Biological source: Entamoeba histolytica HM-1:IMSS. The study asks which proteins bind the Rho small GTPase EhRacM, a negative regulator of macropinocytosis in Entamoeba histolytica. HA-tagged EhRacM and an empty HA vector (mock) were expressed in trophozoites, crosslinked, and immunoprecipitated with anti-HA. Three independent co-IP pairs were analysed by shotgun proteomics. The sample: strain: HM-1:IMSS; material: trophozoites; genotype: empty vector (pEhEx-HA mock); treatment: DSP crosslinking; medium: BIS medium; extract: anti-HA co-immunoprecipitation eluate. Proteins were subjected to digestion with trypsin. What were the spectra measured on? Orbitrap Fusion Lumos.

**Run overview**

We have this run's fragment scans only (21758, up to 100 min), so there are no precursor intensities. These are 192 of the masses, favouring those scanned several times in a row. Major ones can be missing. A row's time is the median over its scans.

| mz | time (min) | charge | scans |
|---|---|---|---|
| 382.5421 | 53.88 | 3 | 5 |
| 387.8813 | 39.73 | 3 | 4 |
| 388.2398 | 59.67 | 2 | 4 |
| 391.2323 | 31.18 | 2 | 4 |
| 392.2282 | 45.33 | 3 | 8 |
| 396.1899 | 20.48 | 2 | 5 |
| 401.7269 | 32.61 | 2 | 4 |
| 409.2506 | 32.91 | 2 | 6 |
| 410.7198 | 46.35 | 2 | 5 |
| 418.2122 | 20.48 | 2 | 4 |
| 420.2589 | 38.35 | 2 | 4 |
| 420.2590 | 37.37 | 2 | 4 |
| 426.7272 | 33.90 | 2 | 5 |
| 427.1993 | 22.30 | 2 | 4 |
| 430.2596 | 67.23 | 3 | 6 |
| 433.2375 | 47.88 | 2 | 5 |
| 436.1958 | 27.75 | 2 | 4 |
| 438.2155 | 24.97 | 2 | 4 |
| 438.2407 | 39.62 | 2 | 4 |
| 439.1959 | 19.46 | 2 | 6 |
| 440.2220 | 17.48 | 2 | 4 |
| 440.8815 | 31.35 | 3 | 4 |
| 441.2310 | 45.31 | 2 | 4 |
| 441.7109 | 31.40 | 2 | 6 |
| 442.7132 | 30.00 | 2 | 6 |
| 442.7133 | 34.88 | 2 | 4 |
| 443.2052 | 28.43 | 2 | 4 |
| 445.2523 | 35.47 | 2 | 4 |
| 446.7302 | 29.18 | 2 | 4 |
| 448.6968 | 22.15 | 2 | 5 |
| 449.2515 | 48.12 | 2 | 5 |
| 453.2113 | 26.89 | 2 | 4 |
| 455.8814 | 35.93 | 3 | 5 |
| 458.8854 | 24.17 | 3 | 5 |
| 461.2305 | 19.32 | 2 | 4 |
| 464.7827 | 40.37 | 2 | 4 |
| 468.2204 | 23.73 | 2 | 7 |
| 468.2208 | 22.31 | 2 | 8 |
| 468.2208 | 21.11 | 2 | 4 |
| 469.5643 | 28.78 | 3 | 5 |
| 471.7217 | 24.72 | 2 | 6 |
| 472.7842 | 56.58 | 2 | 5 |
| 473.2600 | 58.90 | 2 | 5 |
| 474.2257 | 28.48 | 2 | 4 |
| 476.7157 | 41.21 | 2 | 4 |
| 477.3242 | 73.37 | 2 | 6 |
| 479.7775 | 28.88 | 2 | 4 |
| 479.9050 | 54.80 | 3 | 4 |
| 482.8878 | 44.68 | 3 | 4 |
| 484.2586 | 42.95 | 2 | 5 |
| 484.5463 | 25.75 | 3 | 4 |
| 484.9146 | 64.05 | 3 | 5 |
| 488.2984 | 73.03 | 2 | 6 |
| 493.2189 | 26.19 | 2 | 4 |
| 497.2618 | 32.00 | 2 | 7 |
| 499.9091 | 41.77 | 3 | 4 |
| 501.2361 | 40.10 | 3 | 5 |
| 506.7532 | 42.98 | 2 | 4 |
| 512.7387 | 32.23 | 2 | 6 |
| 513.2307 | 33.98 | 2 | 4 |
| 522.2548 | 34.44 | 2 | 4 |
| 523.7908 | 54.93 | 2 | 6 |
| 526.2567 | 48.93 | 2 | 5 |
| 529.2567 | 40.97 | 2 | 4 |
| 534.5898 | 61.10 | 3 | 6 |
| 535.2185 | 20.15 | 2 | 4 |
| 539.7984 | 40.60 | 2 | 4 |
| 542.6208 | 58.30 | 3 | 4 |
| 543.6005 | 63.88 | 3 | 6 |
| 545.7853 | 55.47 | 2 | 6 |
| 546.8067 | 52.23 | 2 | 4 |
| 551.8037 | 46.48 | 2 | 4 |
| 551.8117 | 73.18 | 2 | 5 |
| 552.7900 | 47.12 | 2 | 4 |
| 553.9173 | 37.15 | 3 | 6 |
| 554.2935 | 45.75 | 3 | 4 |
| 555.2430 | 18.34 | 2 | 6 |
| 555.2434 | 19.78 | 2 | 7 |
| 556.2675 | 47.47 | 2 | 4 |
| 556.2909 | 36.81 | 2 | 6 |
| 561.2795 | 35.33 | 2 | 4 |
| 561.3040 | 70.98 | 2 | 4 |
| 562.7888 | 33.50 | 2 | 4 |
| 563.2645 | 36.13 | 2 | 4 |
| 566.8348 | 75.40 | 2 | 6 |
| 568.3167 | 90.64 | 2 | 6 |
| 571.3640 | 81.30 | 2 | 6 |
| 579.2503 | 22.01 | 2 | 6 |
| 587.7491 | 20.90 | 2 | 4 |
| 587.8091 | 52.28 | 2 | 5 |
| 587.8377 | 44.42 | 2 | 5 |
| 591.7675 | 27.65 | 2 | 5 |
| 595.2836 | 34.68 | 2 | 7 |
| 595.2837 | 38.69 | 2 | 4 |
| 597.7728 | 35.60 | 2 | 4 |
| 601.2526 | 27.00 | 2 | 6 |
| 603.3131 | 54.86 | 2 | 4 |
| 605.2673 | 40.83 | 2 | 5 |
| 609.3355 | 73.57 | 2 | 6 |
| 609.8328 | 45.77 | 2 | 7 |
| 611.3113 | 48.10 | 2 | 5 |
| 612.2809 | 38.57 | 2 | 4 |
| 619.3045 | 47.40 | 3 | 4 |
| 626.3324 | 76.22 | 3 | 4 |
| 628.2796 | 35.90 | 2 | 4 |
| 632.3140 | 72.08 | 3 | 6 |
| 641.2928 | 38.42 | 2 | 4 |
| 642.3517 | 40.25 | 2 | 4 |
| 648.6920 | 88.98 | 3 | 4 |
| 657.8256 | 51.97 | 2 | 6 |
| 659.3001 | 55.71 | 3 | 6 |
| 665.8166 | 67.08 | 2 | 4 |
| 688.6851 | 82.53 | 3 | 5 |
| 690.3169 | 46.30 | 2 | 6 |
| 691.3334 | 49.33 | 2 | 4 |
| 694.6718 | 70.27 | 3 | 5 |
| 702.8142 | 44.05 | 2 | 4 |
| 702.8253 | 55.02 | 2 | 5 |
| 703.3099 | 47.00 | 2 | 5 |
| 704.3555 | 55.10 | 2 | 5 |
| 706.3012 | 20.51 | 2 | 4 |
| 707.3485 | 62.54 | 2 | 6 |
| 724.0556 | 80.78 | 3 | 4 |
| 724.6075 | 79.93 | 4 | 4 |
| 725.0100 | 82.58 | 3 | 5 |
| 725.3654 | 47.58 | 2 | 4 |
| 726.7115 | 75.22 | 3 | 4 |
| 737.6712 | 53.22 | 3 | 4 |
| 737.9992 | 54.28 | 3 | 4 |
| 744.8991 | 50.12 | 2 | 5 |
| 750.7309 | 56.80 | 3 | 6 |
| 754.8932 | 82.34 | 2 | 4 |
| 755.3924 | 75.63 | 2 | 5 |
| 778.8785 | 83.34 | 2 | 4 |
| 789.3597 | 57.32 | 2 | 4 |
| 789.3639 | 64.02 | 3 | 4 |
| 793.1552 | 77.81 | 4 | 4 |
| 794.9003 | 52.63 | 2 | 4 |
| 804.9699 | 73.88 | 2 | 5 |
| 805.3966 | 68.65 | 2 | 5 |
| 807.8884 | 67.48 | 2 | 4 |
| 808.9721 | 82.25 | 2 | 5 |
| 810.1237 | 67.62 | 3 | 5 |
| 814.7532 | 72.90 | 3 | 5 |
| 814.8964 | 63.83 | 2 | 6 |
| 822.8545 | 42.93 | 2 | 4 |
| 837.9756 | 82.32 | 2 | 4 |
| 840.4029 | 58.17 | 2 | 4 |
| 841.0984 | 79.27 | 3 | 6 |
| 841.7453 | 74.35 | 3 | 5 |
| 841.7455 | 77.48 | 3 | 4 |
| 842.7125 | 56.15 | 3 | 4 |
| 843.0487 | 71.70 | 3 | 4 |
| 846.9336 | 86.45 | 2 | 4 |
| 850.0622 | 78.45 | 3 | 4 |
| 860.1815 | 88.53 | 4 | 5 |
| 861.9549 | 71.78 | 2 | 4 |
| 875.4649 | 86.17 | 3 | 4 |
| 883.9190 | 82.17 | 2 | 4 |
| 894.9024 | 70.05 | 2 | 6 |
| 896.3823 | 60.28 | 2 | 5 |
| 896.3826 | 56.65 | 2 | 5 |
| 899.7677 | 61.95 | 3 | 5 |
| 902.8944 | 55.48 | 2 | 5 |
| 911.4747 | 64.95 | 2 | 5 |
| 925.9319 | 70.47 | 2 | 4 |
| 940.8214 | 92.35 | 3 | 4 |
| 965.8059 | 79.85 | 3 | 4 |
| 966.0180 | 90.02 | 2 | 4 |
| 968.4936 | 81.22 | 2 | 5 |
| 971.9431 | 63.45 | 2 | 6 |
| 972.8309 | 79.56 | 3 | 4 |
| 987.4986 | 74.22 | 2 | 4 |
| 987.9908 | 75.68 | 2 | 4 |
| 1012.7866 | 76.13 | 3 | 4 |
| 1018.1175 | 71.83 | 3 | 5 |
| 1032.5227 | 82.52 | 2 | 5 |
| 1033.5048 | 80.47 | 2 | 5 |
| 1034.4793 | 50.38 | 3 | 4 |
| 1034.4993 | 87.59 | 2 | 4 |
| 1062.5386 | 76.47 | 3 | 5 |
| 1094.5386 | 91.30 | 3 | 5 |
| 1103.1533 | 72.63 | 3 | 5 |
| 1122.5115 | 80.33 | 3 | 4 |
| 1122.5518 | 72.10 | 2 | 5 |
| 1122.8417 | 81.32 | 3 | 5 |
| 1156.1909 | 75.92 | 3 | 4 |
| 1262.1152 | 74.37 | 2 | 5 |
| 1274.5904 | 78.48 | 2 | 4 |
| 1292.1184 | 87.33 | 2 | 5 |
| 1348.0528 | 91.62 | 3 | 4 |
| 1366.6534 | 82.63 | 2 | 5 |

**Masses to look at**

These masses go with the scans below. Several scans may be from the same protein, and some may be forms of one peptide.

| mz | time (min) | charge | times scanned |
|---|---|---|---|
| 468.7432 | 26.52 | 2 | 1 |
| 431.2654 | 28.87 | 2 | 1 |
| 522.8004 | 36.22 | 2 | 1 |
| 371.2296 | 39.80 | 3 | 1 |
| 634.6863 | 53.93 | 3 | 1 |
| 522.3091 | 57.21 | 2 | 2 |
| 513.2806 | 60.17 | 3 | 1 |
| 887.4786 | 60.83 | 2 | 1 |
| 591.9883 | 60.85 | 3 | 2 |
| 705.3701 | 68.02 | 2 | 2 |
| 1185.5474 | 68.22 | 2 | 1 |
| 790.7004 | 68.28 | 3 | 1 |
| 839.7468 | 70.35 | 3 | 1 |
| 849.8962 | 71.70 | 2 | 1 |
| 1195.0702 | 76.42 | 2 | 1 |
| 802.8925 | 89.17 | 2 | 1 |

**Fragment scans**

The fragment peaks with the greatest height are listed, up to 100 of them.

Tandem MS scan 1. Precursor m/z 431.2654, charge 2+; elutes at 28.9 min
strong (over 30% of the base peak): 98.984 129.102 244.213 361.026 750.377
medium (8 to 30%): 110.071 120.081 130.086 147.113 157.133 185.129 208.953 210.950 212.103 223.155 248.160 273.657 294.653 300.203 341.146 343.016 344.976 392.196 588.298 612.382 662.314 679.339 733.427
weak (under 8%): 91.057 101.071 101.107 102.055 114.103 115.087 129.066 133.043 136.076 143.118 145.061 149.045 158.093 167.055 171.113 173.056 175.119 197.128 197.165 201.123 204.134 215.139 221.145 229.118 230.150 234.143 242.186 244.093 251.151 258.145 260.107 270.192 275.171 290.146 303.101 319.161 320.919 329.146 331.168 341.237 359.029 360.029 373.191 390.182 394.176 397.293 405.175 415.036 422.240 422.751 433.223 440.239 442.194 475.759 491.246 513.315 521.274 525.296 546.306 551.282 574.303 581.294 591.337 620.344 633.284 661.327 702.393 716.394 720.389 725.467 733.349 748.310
Shortlist:
1. KLVC(cam)ITK (strong)
Source protein: Heat shock protein 90, putative (EHI_102270, C4MBP1)
Assignments: 147.11 [y1] | 248.16 [y2] | 521.27 [y4] | 620.34 [y5] | 733.43 [y6] | 242.19 [b2] | 129.10 [y1-18] | 130.09 [y1-17] | 230.15 [y2-18] | 716.39 [y6-17] | 101.11 [a1] | 422.75 [p-17^2] | 133.04 [immonium C(cam)]
Probably co-isolated: IAQEFQK, 2+, precursor 432.24. Ions: 185.13 [b2] | 275.17 [y2] | 422.24 [y3] | 551.28 [y4] | 679.34 [y5] | 750.38 [y6]

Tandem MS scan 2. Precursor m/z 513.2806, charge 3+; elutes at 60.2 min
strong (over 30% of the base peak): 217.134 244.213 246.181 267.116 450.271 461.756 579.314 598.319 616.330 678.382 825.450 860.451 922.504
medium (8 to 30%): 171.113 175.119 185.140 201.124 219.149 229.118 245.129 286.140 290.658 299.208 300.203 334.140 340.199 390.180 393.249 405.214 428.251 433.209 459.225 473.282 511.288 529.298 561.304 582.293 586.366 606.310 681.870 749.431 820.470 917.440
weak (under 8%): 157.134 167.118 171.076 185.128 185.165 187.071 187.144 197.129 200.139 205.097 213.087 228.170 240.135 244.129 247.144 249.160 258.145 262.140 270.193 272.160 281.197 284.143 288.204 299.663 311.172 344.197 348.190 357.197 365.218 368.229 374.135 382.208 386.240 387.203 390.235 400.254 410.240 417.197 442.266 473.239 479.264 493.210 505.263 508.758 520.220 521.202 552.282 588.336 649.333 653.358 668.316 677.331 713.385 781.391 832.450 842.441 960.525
Shortlist:
1. KAVETSPFVEGFVK (very strong)
Source protein: Heat shock protein 90, putative (EHI_102270, C4MBP1)
Assignments: 246.18 [y2] | 393.25 [y3] | 197.13 [y3^2] | 450.27 [y4] | 579.31 [y5] | 678.38 [y6] | 825.45 [y7] | 922.50 [y8] | 461.76 [y8^2] | 200.14 [b2] | 299.21 [b3] | 428.25 [b4] | 529.30 [b5] | 616.33 [b6] | 713.39 [b7] | 357.20 [b7^2] | 860.45 [b8] | 228.17 [y2-18] | 561.30 [y5-18] | 281.20 [b3-18] | 410.24 [b4-18] | 511.29 [b5-18] | 598.32 [b6-18] | 299.66 [b6-18^2] | 348.19 [b7-18^2] | 842.44 [b8-18] | 400.25 [a4] | 588.34 [a6] | 171.11 [AV internal] | 187.07 [EG internal] | 201.12 [VE-28 internal] | 205.10 [GF internal] | 217.13 [PF-28 internal] | 219.15 [FV-28 internal] | 229.12 [VE internal] | 245.13 [PF internal] | 247.14 [FV internal] | 286.14 [TSP internal] | 334.14 [EGF internal] | 344.20 [PFV internal] | 417.20 [VETS internal] | 433.21 [TSPF internal] | 473.24 [PFVE internal] | 677.33 [PFVEGF internal]

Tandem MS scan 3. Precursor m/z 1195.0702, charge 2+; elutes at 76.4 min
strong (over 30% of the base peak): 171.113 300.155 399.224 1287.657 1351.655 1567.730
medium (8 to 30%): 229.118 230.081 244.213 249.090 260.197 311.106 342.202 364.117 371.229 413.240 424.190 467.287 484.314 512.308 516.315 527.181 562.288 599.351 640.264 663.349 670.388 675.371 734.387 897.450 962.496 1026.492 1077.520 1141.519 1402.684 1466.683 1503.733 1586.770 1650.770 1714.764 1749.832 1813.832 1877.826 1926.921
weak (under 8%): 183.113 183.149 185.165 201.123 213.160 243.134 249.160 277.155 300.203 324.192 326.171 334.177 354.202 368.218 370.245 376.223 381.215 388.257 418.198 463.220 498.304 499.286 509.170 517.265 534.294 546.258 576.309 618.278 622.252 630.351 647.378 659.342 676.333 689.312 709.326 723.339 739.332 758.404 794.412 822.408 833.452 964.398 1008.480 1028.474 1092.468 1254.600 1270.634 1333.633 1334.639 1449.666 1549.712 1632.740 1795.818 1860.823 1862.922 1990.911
Shortlist:
1. GIEVLYM(ox)TDPIDEYAM(ox)QQLK (very strong)
Source protein: Heat shock protein 90, putative (EHI_102270, C4MBP1)
Assignments: 260.20 [y2] | 388.26 [y3] | 516.32 [y4] | 663.35 [y5] | 734.39 [y6] | 897.45 [y7] | 1026.49 [y8] | 1141.52 [y9] | 1254.60 [y10] | 1351.66 [y11] | 676.33 [y11^2] | 1466.68 [y12] | 1567.73 [y13] | 1714.76 [y14] | 1877.83 [y15] | 1990.91 [y16] | 171.11 [b2] | 300.16 [b3] | 399.22 [b4] | 512.31 [b5] | 675.37 [b6] | 822.41 [b7] | 370.25 [y3-18] | 371.23 [y3-17] | 498.30 [y4-18] | 499.29 [y4-17] | 599.35 [y5-64] | 670.39 [y6-64] | 833.45 [y7-64] | 962.50 [y8-64] | 1008.48 [y8-18] | 1077.52 [y9-64] | 1287.66 [y11-64] | 1334.64 [y11-17] | 1402.68 [y12-64] | 1449.67 [y12-17] | 1503.73 [y13-64] | 1549.71 [y13-18] | 1650.77 [y14-64] | 1813.83 [y15-64] | 1926.92 [y16-64] | 381.22 [b4-18] | 758.40 [b7-64] | 484.31 [a5] | 647.38 [a6] | 794.41 [a7] | 185.17 [VL-28 internal] | 201.12 [EV-28 internal] | 213.16 [VL internal] | 229.12 [EV internal] | 243.13 [IE internal] | 249.09 [M(ox)T internal] | 249.16 [LY-28 internal] | 277.16 [LY internal] | 311.11 [YM(ox) internal] | 324.19 [IEV-18 internal] | 326.17 [DPI internal] | 342.20 [IEV internal] | 364.12 [M(ox)TD internal] | 376.22 [VLY internal] | 424.19 [LYM(ox) internal] | 527.18 [YM(ox)TD internal] | 618.28 [PIDEY internal] | 689.31 [PIDEYA internal]

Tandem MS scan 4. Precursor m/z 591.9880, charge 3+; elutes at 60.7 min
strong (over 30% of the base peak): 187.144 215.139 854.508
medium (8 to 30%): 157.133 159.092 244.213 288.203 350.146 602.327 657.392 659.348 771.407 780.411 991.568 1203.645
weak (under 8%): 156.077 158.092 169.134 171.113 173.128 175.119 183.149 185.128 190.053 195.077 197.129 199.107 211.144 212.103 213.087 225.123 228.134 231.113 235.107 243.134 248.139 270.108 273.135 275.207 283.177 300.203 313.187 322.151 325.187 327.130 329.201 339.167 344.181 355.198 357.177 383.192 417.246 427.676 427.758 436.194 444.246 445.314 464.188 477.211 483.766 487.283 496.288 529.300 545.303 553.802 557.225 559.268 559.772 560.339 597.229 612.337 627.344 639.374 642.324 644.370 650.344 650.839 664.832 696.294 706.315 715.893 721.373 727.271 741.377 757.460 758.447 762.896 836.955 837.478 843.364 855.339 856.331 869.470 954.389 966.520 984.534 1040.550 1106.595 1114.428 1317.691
Shortlist:
1. TLEINPDHPIVQELR (very strong)
Source protein: Heat shock protein 90, putative (EHI_102270, C4MBP1)
Assignments: 175.12 [y1] | 288.20 [y2] | 417.25 [y3] | 545.30 [y4] | 644.37 [y5] | 757.46 [y6] | 854.51 [y7] | 427.76 [y7^2] | 991.57 [y8] | 496.29 [y8^2] | 1106.60 [y9] | 553.80 [y9^2] | 1203.65 [y10] | 602.33 [y10^2] | 1317.69 [y11] | 659.35 [y11^2] | 715.89 [y12^2] | 780.41 [y13^2] | 836.96 [y14^2] | 215.14 [b2] | 344.18 [b3] | 158.09 [y1-17] | 627.34 [y5-17] | 837.48 [y7-17] | 487.28 [y8-18^2] | 650.84 [y11-17^2] | 771.41 [y13-18^2] | 197.13 [b2-18] | 650.34 [b6-18] | 187.14 [a2] | 183.15 [PI-28 internal] | 211.14 [PI internal] | 212.10 [NP internal] | 213.09 [PD internal] | 225.12 [LE-18 internal] | 228.13 [IN internal] | 243.13 [LE internal] | 325.19 [INP internal] | 327.13 [NPD internal] | 339.17 [EIN-18 internal] | 350.15 [PDH internal] | 357.18 [EIN internal] | 464.19 [NPDH internal]

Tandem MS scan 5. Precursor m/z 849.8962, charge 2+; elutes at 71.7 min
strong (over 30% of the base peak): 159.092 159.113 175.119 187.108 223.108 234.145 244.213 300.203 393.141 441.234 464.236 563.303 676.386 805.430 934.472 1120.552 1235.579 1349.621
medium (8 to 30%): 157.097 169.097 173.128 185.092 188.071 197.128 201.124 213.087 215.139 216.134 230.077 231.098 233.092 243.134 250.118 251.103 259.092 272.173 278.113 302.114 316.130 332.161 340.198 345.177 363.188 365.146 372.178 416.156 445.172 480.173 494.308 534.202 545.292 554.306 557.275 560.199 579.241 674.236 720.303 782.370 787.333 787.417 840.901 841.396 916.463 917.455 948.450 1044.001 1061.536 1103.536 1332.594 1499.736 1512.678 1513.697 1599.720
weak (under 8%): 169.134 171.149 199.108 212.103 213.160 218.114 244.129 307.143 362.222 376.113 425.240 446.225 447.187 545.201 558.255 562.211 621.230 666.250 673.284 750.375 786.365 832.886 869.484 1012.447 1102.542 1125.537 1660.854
Shortlist:
1. VSYNDWEEIVTESK (very strong)
Source protein: AIG1-type G domain-containing protein (EHI_144390, C4MB60)
Assignments: 234.15 [y2] | 363.19 [y3] | 464.24 [y4] | 563.30 [y5] | 676.39 [y6] | 805.43 [y7] | 934.47 [y8] | 1120.55 [y9] | 1349.62 [y11] | 1512.68 [y12] | 1599.72 [y13] | 187.11 [b2] | 579.24 [b5] | 216.13 [y2-18] | 345.18 [y3-18] | 446.23 [y4-18] | 545.29 [y5-18] | 787.42 [y7-18] | 916.46 [y8-18] | 1102.54 [y9-18] | 1332.59 [y11-17] | 169.10 [b2-18] | 332.16 [b3-18] | 447.19 [b4-17] | 562.21 [b5-17] | 159.11 [a2] | 173.13 [VT-28 internal] | 201.12 [VT internal] | 213.09 [TE-18 internal] | 213.16 [IV internal] | 215.14 [EI-28 internal] | 223.11 [SY-28 internal] | 230.08 [ND internal] | 231.10 [TE internal] | 233.09 [SY-18 internal] | 243.13 [EI internal] | 250.12 [YN-28 internal] | 251.10 [SY internal] | 259.09 [EE internal] | 278.11 [YN internal] | 302.11 [DW internal] | 316.13 [WE internal] | 365.15 [SYN internal] | 372.18 [EEI internal] | 393.14 [YND internal] | 416.16 [NDW internal] | 445.17 [WEE internal] | 480.17 [SYND internal] | 545.20 [NDWE internal] | 558.26 [WEEI internal] | 560.20 [DWEE internal] | 159.09 [immonium W] | 1103.54 [y9-18 iso1]

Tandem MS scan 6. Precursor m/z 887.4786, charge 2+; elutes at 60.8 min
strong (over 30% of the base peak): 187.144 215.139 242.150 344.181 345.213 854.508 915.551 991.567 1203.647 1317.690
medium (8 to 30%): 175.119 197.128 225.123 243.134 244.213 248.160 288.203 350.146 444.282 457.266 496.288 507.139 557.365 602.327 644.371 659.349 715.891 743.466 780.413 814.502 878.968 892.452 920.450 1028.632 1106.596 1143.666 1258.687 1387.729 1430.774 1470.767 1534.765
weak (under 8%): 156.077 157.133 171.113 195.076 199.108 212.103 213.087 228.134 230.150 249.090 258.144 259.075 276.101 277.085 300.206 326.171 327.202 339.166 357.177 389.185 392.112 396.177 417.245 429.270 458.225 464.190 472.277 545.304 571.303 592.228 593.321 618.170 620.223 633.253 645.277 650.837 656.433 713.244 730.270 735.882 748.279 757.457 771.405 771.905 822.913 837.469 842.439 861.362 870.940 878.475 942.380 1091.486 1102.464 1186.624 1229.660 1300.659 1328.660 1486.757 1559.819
Same neutral mass as scan 4, in a different charge state and at about the same time. Recurring here: that scan's y8^2, y9, y10, y10^2, y11, y11^2, y12^2 and y13^2.
Shortlist:
1. TLEINPDHPIVQELR (very strong)
Source protein: Heat shock protein 90, putative (EHI_102270, C4MBP1)
Assignments: 175.12 [y1] | 288.20 [y2] | 417.25 [y3] | 545.30 [y4] | 644.37 [y5] | 757.46 [y6] | 854.51 [y7] | 991.57 [y8] | 496.29 [y8^2] | 1106.60 [y9] | 1203.65 [y10] | 602.33 [y10^2] | 1317.69 [y11] | 659.35 [y11^2] | 1430.77 [y12] | 715.89 [y12^2] | 1559.82 [y13] | 780.41 [y13^2] | 215.14 [b2] | 344.18 [b3] | 457.27 [b4] | 571.30 [b5] | 920.45 [b8] | 1229.66 [b11] | 1486.76 [b13] | 1186.62 [y10-17] | 593.32 [y10-18^2] | 1300.66 [y11-17] | 650.84 [y11-17^2] | 771.41 [y13-18^2] | 771.91 [y13-17^2] | 197.13 [b2-18] | 326.17 [b3-18] | 187.14 [a2] | 429.27 [a4] | 892.45 [a8] | 878.48 [p-18^2] | 878.97 [p-17^2] | 212.10 [NP internal] | 213.09 [PD internal] | 225.12 [LE-18 internal] | 228.13 [IN internal] | 243.13 [LE internal] | 339.17 [EIN-18 internal] | 350.15 [PDH internal] | 357.18 [EIN internal] | 464.19 [NPDH internal]
Probably co-isolated: LQM(ox)EDDITASVIVPTK, 2+, precursor 888.46. Ions: 242.15 [b2] | 248.16 [y2] | 345.21 [y3] | 389.19 [b3] | 444.28 [y4] | 557.37 [y5] | 633.25 [b5] | 656.43 [y6] | 743.47 [y7] | 748.28 [b6] | 814.50 [y8] | 861.36 [b7] | 915.55 [y9] | 1028.63 [y10] | 1143.67 [y11] | 1258.69 [y12] | 1387.73 [y13] | 1534.77 [y14]

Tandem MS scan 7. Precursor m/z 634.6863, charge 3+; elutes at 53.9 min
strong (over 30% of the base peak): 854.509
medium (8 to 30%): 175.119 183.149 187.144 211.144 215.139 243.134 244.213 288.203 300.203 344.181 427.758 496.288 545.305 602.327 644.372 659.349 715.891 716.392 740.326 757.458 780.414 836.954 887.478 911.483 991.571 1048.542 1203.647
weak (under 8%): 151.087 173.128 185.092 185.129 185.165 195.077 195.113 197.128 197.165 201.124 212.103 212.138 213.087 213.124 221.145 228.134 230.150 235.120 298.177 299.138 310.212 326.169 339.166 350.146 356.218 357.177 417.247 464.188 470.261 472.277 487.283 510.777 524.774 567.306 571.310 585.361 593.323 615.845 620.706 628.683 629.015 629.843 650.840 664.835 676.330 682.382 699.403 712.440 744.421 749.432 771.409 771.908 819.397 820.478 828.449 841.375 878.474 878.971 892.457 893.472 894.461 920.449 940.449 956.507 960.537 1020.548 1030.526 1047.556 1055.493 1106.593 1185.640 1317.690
Compared with scan 6, the neutral mass is about 128.09 Da heavier. Shared peaks include that scan's y8^2, y9, y10, y10^2, y11, y11^2, y12^2 and y13^2. Shifted by that mass: scan 6's b3 to 472.28 (b4 here), b4 to 585.36 (b5 here), b5 to 699.40 (b6 here), b8 to 1048.54 (b9 here).
Shortlist:
1. KTLEINPDHPIVQELR (very strong)
Source protein: Heat shock protein 90, putative (EHI_102270, C4MBP1)
Assignments: 175.12 [y1] | 288.20 [y2] | 417.25 [y3] | 545.31 [y4] | 644.37 [y5] | 757.46 [y6] | 854.51 [y7] | 427.76 [y7^2] | 991.57 [y8] | 496.29 [y8^2] | 1106.59 [y9] | 1203.65 [y10] | 602.33 [y10^2] | 1317.69 [y11] | 659.35 [y11^2] | 715.89 [y12^2] | 780.41 [y13^2] | 836.95 [y14^2] | 887.48 [y15^2] | 230.15 [b2] | 472.28 [b4] | 585.36 [b5] | 699.40 [b6] | 911.48 [b8] | 1048.54 [b9] | 524.77 [b9^2] | 629.84 [b11^2] | 487.28 [y8-18^2] | 1185.64 [y10-18] | 593.32 [y10-18^2] | 650.84 [y11-17^2] | 771.41 [y13-18^2] | 878.47 [y15-18^2] | 878.97 [y15-17^2] | 212.14 [b2-18] | 213.12 [b2-17] | 682.38 [b6-17] | 893.47 [b8-18] | 894.46 [b8-17] | 1030.53 [b9-18] | 1020.55 [a9] | 628.68 [p-18^3] | 629.02 [p-17^3] | 183.15 [PI-28 internal] | 185.09 [PD-28 internal] | 187.14 [TL-28 internal] | 197.13 [TL-18 internal] | 211.14 [PI internal] | 212.10 [NP internal] | 213.09 [PD internal] | 215.14 [TL internal] | 228.13 [IN internal] | 235.12 [HP internal] | 243.13 [LE internal] | 310.21 [PIV internal] | 326.17 [TLE-18 internal] | 339.17 [EIN-18 internal] | 344.18 [TLE internal] | 350.15 [PDH internal] | 356.22 [LEI internal] | 357.18 [EIN internal] | 464.19 [NPDH internal] | 470.26 [LEIN internal] | 716.39 [y12^2 iso1] | 771.91 [y13-18^2 iso1]

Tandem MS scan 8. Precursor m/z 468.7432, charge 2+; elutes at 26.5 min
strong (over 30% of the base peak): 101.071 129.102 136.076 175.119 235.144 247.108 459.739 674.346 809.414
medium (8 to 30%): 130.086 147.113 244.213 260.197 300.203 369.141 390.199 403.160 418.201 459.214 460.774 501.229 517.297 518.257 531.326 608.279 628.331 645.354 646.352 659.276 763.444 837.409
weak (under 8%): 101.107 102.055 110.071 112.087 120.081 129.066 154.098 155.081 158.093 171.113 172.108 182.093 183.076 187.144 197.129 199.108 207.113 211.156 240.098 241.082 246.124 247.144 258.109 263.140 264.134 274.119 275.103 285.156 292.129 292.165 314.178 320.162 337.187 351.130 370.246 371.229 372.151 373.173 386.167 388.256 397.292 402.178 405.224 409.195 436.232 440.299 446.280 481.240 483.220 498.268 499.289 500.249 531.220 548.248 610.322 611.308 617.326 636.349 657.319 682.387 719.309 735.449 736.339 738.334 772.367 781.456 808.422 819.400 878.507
Shortlist:
1. QYQEQLK (very strong)
Source protein: AIG1-type G domain-containing protein (EHI_144390, C4MB60)
Assignments: 147.11 [y1] | 260.20 [y2] | 388.26 [y3] | 517.30 [y4] | 645.35 [y5] | 808.42 [y6] | 292.13 [b2] | 129.10 [y1-18] | 130.09 [y1-17] | 370.25 [y3-18] | 371.23 [y3-17] | 499.29 [y4-18] | 628.33 [y5-17] | 314.18 [y5-18^2] | 274.12 [b2-18] | 275.10 [b2-17] | 402.18 [b3-18] | 403.16 [b3-17] | 531.22 [b4-18] | 659.28 [b5-18] | 772.37 [b6-18] | 101.07 [a1] | 264.13 [a2] | 459.74 [p-18^2] | 386.17 [QEQ internal] | 101.11 [immonium K] | 102.06 [immonium E] | 136.08 [immonium Y]

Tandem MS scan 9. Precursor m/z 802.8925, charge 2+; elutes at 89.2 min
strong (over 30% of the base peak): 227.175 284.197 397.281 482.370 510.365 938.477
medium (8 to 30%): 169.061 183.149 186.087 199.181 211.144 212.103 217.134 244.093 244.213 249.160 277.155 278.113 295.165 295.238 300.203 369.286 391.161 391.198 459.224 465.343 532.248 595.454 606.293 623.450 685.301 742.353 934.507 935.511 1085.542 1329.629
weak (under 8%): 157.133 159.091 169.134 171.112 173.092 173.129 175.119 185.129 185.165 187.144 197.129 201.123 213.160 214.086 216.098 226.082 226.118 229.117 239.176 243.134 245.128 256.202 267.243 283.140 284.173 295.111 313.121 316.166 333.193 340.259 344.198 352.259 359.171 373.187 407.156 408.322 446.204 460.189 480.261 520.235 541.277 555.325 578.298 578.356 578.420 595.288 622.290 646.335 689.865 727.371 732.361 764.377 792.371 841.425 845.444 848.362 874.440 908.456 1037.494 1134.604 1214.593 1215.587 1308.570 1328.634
Shortlist:
1. LYNEFPVFDFWK (very strong)
Source protein: AIG1-type G domain-containing protein (EHI_144390, C4MB60)
Assignments: 333.19 [y2] | 480.26 [y3] | 595.29 [y4] | 742.35 [y5] | 841.43 [y6] | 938.48 [y7] | 1085.54 [y8] | 1214.59 [y9] | 1328.63 [y10] | 277.16 [b2] | 391.20 [b3] | 520.24 [b4] | 316.17 [y2-17] | 373.19 [b3-18] | 249.16 [a2] | 159.09 [immonium W] | 1215.59 [y9 iso1] | 1329.63 [y10 iso1]

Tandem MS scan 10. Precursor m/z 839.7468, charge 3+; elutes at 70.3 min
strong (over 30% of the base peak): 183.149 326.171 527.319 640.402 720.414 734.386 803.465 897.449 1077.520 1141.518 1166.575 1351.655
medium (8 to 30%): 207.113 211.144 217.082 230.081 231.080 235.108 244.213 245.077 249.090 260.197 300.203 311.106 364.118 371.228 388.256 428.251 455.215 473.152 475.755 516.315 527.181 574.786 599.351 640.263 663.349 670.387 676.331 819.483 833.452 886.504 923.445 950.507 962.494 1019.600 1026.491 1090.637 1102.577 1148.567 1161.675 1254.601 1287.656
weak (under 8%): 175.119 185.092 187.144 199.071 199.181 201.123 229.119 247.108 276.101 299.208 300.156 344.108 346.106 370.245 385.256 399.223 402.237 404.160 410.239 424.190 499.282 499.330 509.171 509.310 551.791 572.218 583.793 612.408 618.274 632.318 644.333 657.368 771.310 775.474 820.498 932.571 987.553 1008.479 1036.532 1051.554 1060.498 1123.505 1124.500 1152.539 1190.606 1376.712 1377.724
Against scan 3, the neutral mass is about 128.09 Da heavier. Recurring here: that scan's y5, y6, y7, y8, y9, y10, y11 and y11^2. Shifted by that mass: scan 3's b2 to 299.21 (b3 here), b3 to 428.25 (b4 here), b4 to 527.32 (b5 here), b5 to 640.40 (b6 here), b6 to 803.47 (b7 here).
Shortlist:
1. KGIEVLYM(ox)TDPIDEYAM(ox)QQLK (very strong)
Source protein: Heat shock protein 90, putative (EHI_102270, C4MBP1)
Assignments: 260.20 [y2] | 388.26 [y3] | 516.32 [y4] | 663.35 [y5] | 734.39 [y6] | 897.45 [y7] | 1026.49 [y8] | 1141.52 [y9] | 1254.60 [y10] | 1351.66 [y11] | 676.33 [y11^2] | 299.21 [b3] | 428.25 [b4] | 527.32 [b5] | 640.40 [b6] | 803.47 [b7] | 402.24 [b7^2] | 950.51 [b8] | 475.76 [b8^2] | 1051.55 [b9] | 1166.58 [b10] | 583.79 [b10^2] | 632.32 [b11^2] | 1376.71 [b12] | 370.25 [y3-18] | 371.23 [y3-17] | 499.28 [y4-17] | 599.35 [y5-64] | 670.39 [y6-64] | 833.45 [y7-64] | 962.49 [y8-64] | 1008.48 [y8-18] | 1077.52 [y9-64] | 1123.51 [y9-18] | 1124.50 [y9-17] | 1190.61 [y10-64] | 1287.66 [y11-64] | 644.33 [y11-64^2] | 410.24 [b4-18] | 509.31 [b5-18] | 886.50 [b8-64] | 987.55 [b9-64] | 1102.58 [b10-64] | 1148.57 [b10-18] | 574.79 [b10-18^2] | 612.41 [a6] | 775.47 [a7] | 183.15 [PI-28 internal] | 199.07 [TD-18 internal] | 201.12 [EV-28 internal] | 207.11 [YA-28 internal] | 211.14 [PI internal] | 217.08 [TD internal] | 229.12 [EV internal] | 231.08 [M(ox)T-18 internal] | 235.11 [YA internal] | 245.08 [DE internal] | 249.09 [M(ox)T internal] | 276.10 [M(ox)Q internal] | 300.16 [GIE internal] | 311.11 [YM(ox) internal] | 326.17 [DPI internal] | 346.11 [M(ox)TD-18 internal] | 364.12 [M(ox)TD internal] | 399.22 [GIEV internal] | 404.16 [M(ox)QQ internal] | 424.19 [LYM(ox) internal] | 455.22 [PIDE internal] | 527.18 [YM(ox)TD internal] | 618.27 [PIDEY internal] | 1377.72 [b12 iso1]

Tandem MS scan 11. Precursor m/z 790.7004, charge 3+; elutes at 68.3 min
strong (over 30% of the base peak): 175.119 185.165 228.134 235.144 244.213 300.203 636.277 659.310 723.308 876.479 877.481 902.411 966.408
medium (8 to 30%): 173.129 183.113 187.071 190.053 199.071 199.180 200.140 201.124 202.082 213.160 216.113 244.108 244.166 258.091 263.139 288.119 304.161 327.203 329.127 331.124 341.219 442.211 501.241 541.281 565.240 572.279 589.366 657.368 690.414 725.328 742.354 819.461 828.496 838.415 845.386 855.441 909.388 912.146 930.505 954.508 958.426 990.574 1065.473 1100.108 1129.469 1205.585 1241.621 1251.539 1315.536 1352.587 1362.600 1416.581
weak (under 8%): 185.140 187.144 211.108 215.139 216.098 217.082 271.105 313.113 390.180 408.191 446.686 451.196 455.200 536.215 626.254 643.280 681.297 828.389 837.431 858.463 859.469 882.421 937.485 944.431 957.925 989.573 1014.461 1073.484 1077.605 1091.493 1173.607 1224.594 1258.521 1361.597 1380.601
Shortlist:
1. LVNSPC(cam)ALVTGEYGWSANM(ox)ER (very strong)
Source protein: Heat shock protein 90, putative (EHI_102270, C4MBP1)
Assignments: 175.12 [y1] | 304.16 [y2] | 451.20 [y3] | 565.24 [y4] | 636.28 [y5] | 723.31 [y6] | 909.39 [y7] | 455.20 [y7^2] | 966.41 [y8] | 1129.47 [y9] | 1258.52 [y10] | 1315.54 [y11] | 1416.58 [y12] | 213.16 [b2] | 327.20 [b3] | 742.35 [b7] | 855.44 [b8] | 954.51 [b9] | 1241.62 [b12] | 501.24 [y4-64] | 572.28 [y5-64] | 659.31 [y6-64] | 845.39 [y7-64] | 446.69 [y7-17^2] | 902.41 [y8-64] | 1065.47 [y9-64] | 1251.54 [y11-64] | 1352.59 [y12-64] | 725.33 [b7-17] | 837.43 [b8-18] | 838.42 [b8-17] | 937.49 [b9-17] | 1224.59 [b12-17] | 185.17 [a2] | 288.12 [TGE internal] | 329.13 [PC(cam)A internal] | 442.21 [PC(cam)AL internal] | 536.22 [EYGW internal] | 541.28 [PC(cam)ALV internal]
Probably co-isolated: YVNDLHNSFSNSLGETSTLLR, 3+, precursor 789.72. Ions: 263.14 [b2] | 589.37 [y5] | 690.41 [y6] | 819.46 [y7] | 876.48 [y8]

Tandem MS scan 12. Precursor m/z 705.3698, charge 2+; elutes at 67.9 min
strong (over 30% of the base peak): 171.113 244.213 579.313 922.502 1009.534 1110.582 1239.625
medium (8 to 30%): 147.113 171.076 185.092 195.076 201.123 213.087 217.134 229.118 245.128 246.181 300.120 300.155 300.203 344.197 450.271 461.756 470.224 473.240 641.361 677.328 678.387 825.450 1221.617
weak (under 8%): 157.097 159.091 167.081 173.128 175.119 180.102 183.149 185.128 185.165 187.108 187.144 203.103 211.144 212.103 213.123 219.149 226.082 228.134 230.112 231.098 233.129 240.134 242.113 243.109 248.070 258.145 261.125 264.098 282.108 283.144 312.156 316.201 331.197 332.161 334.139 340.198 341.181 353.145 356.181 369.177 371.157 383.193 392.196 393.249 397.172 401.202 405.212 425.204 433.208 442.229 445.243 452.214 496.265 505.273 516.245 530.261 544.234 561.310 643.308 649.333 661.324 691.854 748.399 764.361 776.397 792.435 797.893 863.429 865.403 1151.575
Relative to scan 2, the neutral mass is about 128.09 Da lighter. The peaks in common include that scan's y2, y3, y4, y5, y6, y7, y8 and y8^2. Moved by the same mass: scan 2's b3 to 171.11 (b2 here), b4 to 300.16 (b3 here), b5 to 401.20 (b4 here).
Shortlist:
1. AVETSPFVEGFVK (very strong)
Source protein: Heat shock protein 90, putative (EHI_102270, C4MBP1)
Assignments: 147.11 [y1] | 246.18 [y2] | 393.25 [y3] | 450.27 [y4] | 579.31 [y5] | 678.39 [y6] | 825.45 [y7] | 922.50 [y8] | 461.76 [y8^2] | 1009.53 [y9] | 505.27 [y9^2] | 1110.58 [y10] | 1239.63 [y11] | 171.11 [b2] | 300.16 [b3] | 401.20 [b4] | 496.27 [y9-18^2] | 1221.62 [y11-18] | 383.19 [b4-18] | 470.22 [b5-18] | 157.10 [SP-28 internal] | 167.08 [SP-18 internal] | 185.09 [SP internal] | 201.12 [VE-28 internal] | 203.10 [ET-28 internal] | 213.09 [ET-18 internal] | 217.13 [PF-28 internal] | 229.12 [VE internal] | 231.10 [ET internal] | 245.13 [PF internal] | 332.16 [SPF internal] | 334.14 [EGF internal] | 344.20 [PFV internal] | 433.21 [TSPF internal] | 473.24 [PFVE internal] | 530.26 [PFVEG internal] | 677.33 [PFVEGF internal]

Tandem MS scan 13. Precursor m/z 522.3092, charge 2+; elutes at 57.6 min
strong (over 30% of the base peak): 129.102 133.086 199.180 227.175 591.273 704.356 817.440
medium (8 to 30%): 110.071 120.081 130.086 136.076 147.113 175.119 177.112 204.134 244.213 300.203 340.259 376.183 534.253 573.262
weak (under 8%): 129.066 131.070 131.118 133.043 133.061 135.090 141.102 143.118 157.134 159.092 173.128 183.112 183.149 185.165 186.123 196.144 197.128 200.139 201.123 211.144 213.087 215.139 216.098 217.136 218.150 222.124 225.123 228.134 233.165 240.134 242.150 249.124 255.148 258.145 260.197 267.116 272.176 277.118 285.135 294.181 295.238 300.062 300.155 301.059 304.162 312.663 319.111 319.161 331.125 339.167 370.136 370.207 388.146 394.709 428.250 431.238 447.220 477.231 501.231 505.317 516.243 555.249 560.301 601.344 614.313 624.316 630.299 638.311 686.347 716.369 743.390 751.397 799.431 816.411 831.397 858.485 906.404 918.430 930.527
Shortlist:
1. LLLIGGTGDGK (very strong)
Source protein: AIG1-type G domain-containing protein (EHI_144390, C4MB60)
Assignments: 147.11 [y1] | 204.13 [y2] | 319.16 [y3] | 376.18 [y4] | 477.23 [y5] | 534.25 [y6] | 591.27 [y7] | 704.36 [y8] | 817.44 [y9] | 930.53 [y10] | 227.18 [b2] | 340.26 [b3] | 129.10 [y1-18] | 130.09 [y1-17] | 186.12 [y2-18] | 516.24 [y6-18] | 573.26 [y7-18] | 686.35 [y8-18] | 799.43 [y9-18] | 199.18 [a2] | 216.10 [GGT internal] | 228.13 [IGG internal] | 331.13 [GTGD internal]

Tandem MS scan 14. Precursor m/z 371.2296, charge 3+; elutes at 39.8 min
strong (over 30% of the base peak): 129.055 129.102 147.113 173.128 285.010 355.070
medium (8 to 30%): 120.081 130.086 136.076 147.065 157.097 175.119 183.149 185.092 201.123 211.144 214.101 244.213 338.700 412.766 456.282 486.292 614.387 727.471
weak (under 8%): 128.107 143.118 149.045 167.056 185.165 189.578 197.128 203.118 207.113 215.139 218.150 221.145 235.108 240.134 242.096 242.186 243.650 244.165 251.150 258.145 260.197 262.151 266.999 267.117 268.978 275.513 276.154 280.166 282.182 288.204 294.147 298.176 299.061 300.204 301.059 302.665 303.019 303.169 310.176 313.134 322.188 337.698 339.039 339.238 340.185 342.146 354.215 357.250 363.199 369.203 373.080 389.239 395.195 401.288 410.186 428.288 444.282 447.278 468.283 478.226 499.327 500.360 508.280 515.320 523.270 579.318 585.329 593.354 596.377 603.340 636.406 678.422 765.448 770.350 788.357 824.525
Shortlist:
1. SLSPIKPIEK (very strong)
Source protein: AIG1-type G domain-containing protein (EHI_144390, C4MB60)
Assignments: 147.11 [y1] | 276.15 [y2] | 389.24 [y3] | 486.29 [y4] | 243.65 [y4^2] | 614.39 [y5] | 727.47 [y6] | 824.53 [y7] | 412.77 [y7^2] | 275.51 [y7^3] | 456.28 [y8^2] | 201.12 [b2] | 129.10 [y1-18] | 130.09 [y1-17] | 258.15 [y2-18] | 468.28 [y4-18] | 596.38 [y5-18] | 447.28 [y8-18^2] | 173.13 [a2] | 280.17 [LSP-18 internal] | 298.18 [LSP internal] | 339.24 [PIK internal] | 340.19 [PIE internal] | 678.42 [PIKPIE internal]

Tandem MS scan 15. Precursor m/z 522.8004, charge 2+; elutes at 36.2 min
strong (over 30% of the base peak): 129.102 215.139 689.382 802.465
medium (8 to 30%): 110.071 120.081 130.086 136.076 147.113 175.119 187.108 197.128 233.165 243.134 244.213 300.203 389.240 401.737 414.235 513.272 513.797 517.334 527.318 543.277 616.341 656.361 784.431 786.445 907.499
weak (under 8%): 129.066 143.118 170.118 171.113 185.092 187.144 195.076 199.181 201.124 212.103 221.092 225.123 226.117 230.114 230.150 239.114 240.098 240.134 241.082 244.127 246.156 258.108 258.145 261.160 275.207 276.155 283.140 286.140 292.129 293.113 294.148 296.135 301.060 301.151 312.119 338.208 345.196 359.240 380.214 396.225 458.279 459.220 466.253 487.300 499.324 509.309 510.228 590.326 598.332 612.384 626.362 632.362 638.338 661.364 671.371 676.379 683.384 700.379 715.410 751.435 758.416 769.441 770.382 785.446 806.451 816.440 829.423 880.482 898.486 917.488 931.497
Shortlist:
1. EILGDKIEK (very strong)
Source protein: Heat shock protein 90, putative (EHI_102270, C4MBP1)
Assignments: 147.11 [y1] | 276.16 [y2] | 389.24 [y3] | 517.33 [y4] | 632.36 [y5] | 689.38 [y6] | 345.20 [y6^2] | 802.47 [y7] | 401.74 [y7^2] | 458.28 [y8^2] | 243.13 [b2] | 656.36 [b6] | 769.44 [b7] | 898.49 [b8] | 129.10 [y1-18] | 130.09 [y1-17] | 258.15 [y2-18] | 499.32 [y4-18] | 671.37 [y6-18] | 785.45 [y7-17] | 225.12 [b2-18] | 338.21 [b3-18] | 751.44 [b7-18] | 880.48 [b8-18] | 215.14 [a2] | 513.80 [p-18^2] | 143.12 [LG-28 internal] | 171.11 [LG internal] | 244.13 [DK internal] | 286.14 [LGD internal] | 301.15 [GDK internal] | 414.24 [LGDK internal]
Probably co-isolated: QEAVEQLAR, 2+, precursor 522.28. Ions: 175.12 [y1] | 246.16 [y2] | 258.11 [b2] | 359.24 [y3] | 487.30 [y4] | 616.34 [y5] | 715.41 [y6] | 786.45 [y7]

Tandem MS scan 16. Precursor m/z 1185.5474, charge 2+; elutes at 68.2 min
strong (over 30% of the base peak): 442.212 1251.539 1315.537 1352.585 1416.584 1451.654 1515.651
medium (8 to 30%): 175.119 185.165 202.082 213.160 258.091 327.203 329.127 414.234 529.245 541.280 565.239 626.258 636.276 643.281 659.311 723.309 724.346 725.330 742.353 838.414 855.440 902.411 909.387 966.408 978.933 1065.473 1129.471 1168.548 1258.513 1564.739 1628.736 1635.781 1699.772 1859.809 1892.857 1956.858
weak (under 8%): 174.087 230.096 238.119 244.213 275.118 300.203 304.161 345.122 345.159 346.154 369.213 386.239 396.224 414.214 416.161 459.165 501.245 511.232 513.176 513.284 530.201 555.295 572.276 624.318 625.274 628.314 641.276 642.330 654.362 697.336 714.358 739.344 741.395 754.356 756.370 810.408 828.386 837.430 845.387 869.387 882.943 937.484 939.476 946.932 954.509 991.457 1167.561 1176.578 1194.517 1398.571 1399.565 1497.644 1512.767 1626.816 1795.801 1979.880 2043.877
The same neutral mass as scan 11, in a different charge state and at about the same time. Shared peaks include that scan's y5, y6, y7, y8, y9, y10, y11 and y12.
Shortlist:
1. LVNSPC(cam)ALVTGEYGWSANM(ox)ER (very strong)
Source protein: Heat shock protein 90, putative (EHI_102270, C4MBP1)
Assignments: 175.12 [y1] | 304.16 [y2] | 565.24 [y4] | 636.28 [y5] | 723.31 [y6] | 909.39 [y7] | 966.41 [y8] | 1129.47 [y9] | 1258.51 [y10] | 1315.54 [y11] | 1416.58 [y12] | 1515.65 [y13] | 1628.74 [y14] | 1699.77 [y15] | 1859.81 [y16] | 1956.86 [y17] | 978.93 [y17^2] | 2043.88 [y18] | 213.16 [b2] | 327.20 [b3] | 414.23 [b4] | 742.35 [b7] | 855.44 [b8] | 954.51 [b9] | 572.28 [y5-64] | 659.31 [y6-64] | 845.39 [y7-64] | 902.41 [y8-64] | 1065.47 [y9-64] | 1194.52 [y10-64] | 1251.54 [y11-64] | 1352.59 [y12-64] | 1398.57 [y12-18] | 1399.57 [y12-17] | 1451.65 [y13-64] | 1497.64 [y13-18] | 1564.74 [y14-64] | 1635.78 [y15-64] | 1795.80 [y16-64] | 1892.86 [y17-64] | 946.93 [y17-64^2] | 1979.88 [y18-64] | 396.22 [b4-18] | 724.35 [b7-18] | 725.33 [b7-17] | 837.43 [b8-18] | 838.41 [b8-17] | 937.48 [b9-17] | 185.17 [a2] | 386.24 [a4] | 714.36 [a7] | 174.09 [NS-28 internal] | 202.08 [NS internal] | 230.10 [PC(cam)-28 internal] | 258.09 [PC(cam) internal] | 329.13 [PC(cam)A internal] | 345.12 [SPC(cam) internal] | 345.16 [C(cam)AL internal] | 416.16 [SPC(cam)A internal] | 442.21 [PC(cam)AL internal] | 459.17 [NSPC(cam) internal] | 541.28 [PC(cam)ALV internal] | 642.33 [PC(cam)ALVT internal]

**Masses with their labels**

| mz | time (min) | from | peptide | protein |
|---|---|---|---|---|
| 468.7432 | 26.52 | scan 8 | QYQEQLK | AIG1-type G domain-containing protein (C4MB60) |
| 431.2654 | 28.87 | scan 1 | KLVC(cam)ITK | Heat shock protein 90, putative (C4MBP1) |
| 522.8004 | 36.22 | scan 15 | EILGDKIEK | Heat shock protein 90, putative (C4MBP1) |
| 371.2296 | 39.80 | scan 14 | SLSPIKPIEK | AIG1-type G domain-containing protein (C4MB60) |
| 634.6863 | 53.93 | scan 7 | KTLEINPDHPIVQELR | Heat shock protein 90, putative (C4MBP1) |
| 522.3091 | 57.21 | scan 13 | LLLIGGTGDGK | AIG1-type G domain-containing protein (C4MB60) |
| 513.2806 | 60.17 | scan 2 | KAVETSPFVEGFVK | Heat shock protein 90, putative (C4MBP1) |
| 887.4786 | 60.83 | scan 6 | TLEINPDHPIVQELR | Heat shock protein 90, putative (C4MBP1) |
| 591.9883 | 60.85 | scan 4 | TLEINPDHPIVQELR | Heat shock protein 90, putative (C4MBP1) |
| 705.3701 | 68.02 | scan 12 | AVETSPFVEGFVK | Heat shock protein 90, putative (C4MBP1) |
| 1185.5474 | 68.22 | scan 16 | LVNSPC(cam)ALVTGEYGWSANM(ox)ER | Heat shock protein 90, putative (C4MBP1) |
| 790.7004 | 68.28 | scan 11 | LVNSPC(cam)ALVTGEYGWSANM(ox)ER | Heat shock protein 90, putative (C4MBP1) |
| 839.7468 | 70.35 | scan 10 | KGIEVLYM(ox)TDPIDEYAM(ox)QQLK | Heat shock protein 90, putative (C4MBP1) |
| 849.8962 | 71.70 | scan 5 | VSYNDWEEIVTESK | AIG1-type G domain-containing protein (C4MB60) |
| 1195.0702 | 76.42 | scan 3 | GIEVLYM(ox)TDPIDEYAM(ox)QQLK | Heat shock protein 90, putative (C4MBP1) |
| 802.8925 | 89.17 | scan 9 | LYNEFPVFDFWK | AIG1-type G domain-containing protein (C4MB60) |

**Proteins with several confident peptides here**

- Scans 1, 2, 3, 4, 6, 7, 10, 11, 12, 15 and 16: 9 peptides of Heat shock protein 90, putative (EHI_102270, C4MBP1). These scans cover residues 491-525, 531-537, 568-576, 583-603 and 623-638 of its 718 residues.
- Scans 5, 8, 9, 13 and 14: 5 peptides of AIG1-type G domain-containing protein (EHI_144390, C4MB60). These scans cover residues 14-24, 119-130, 158-164, 209-218 and 266-279 of its 315 residues.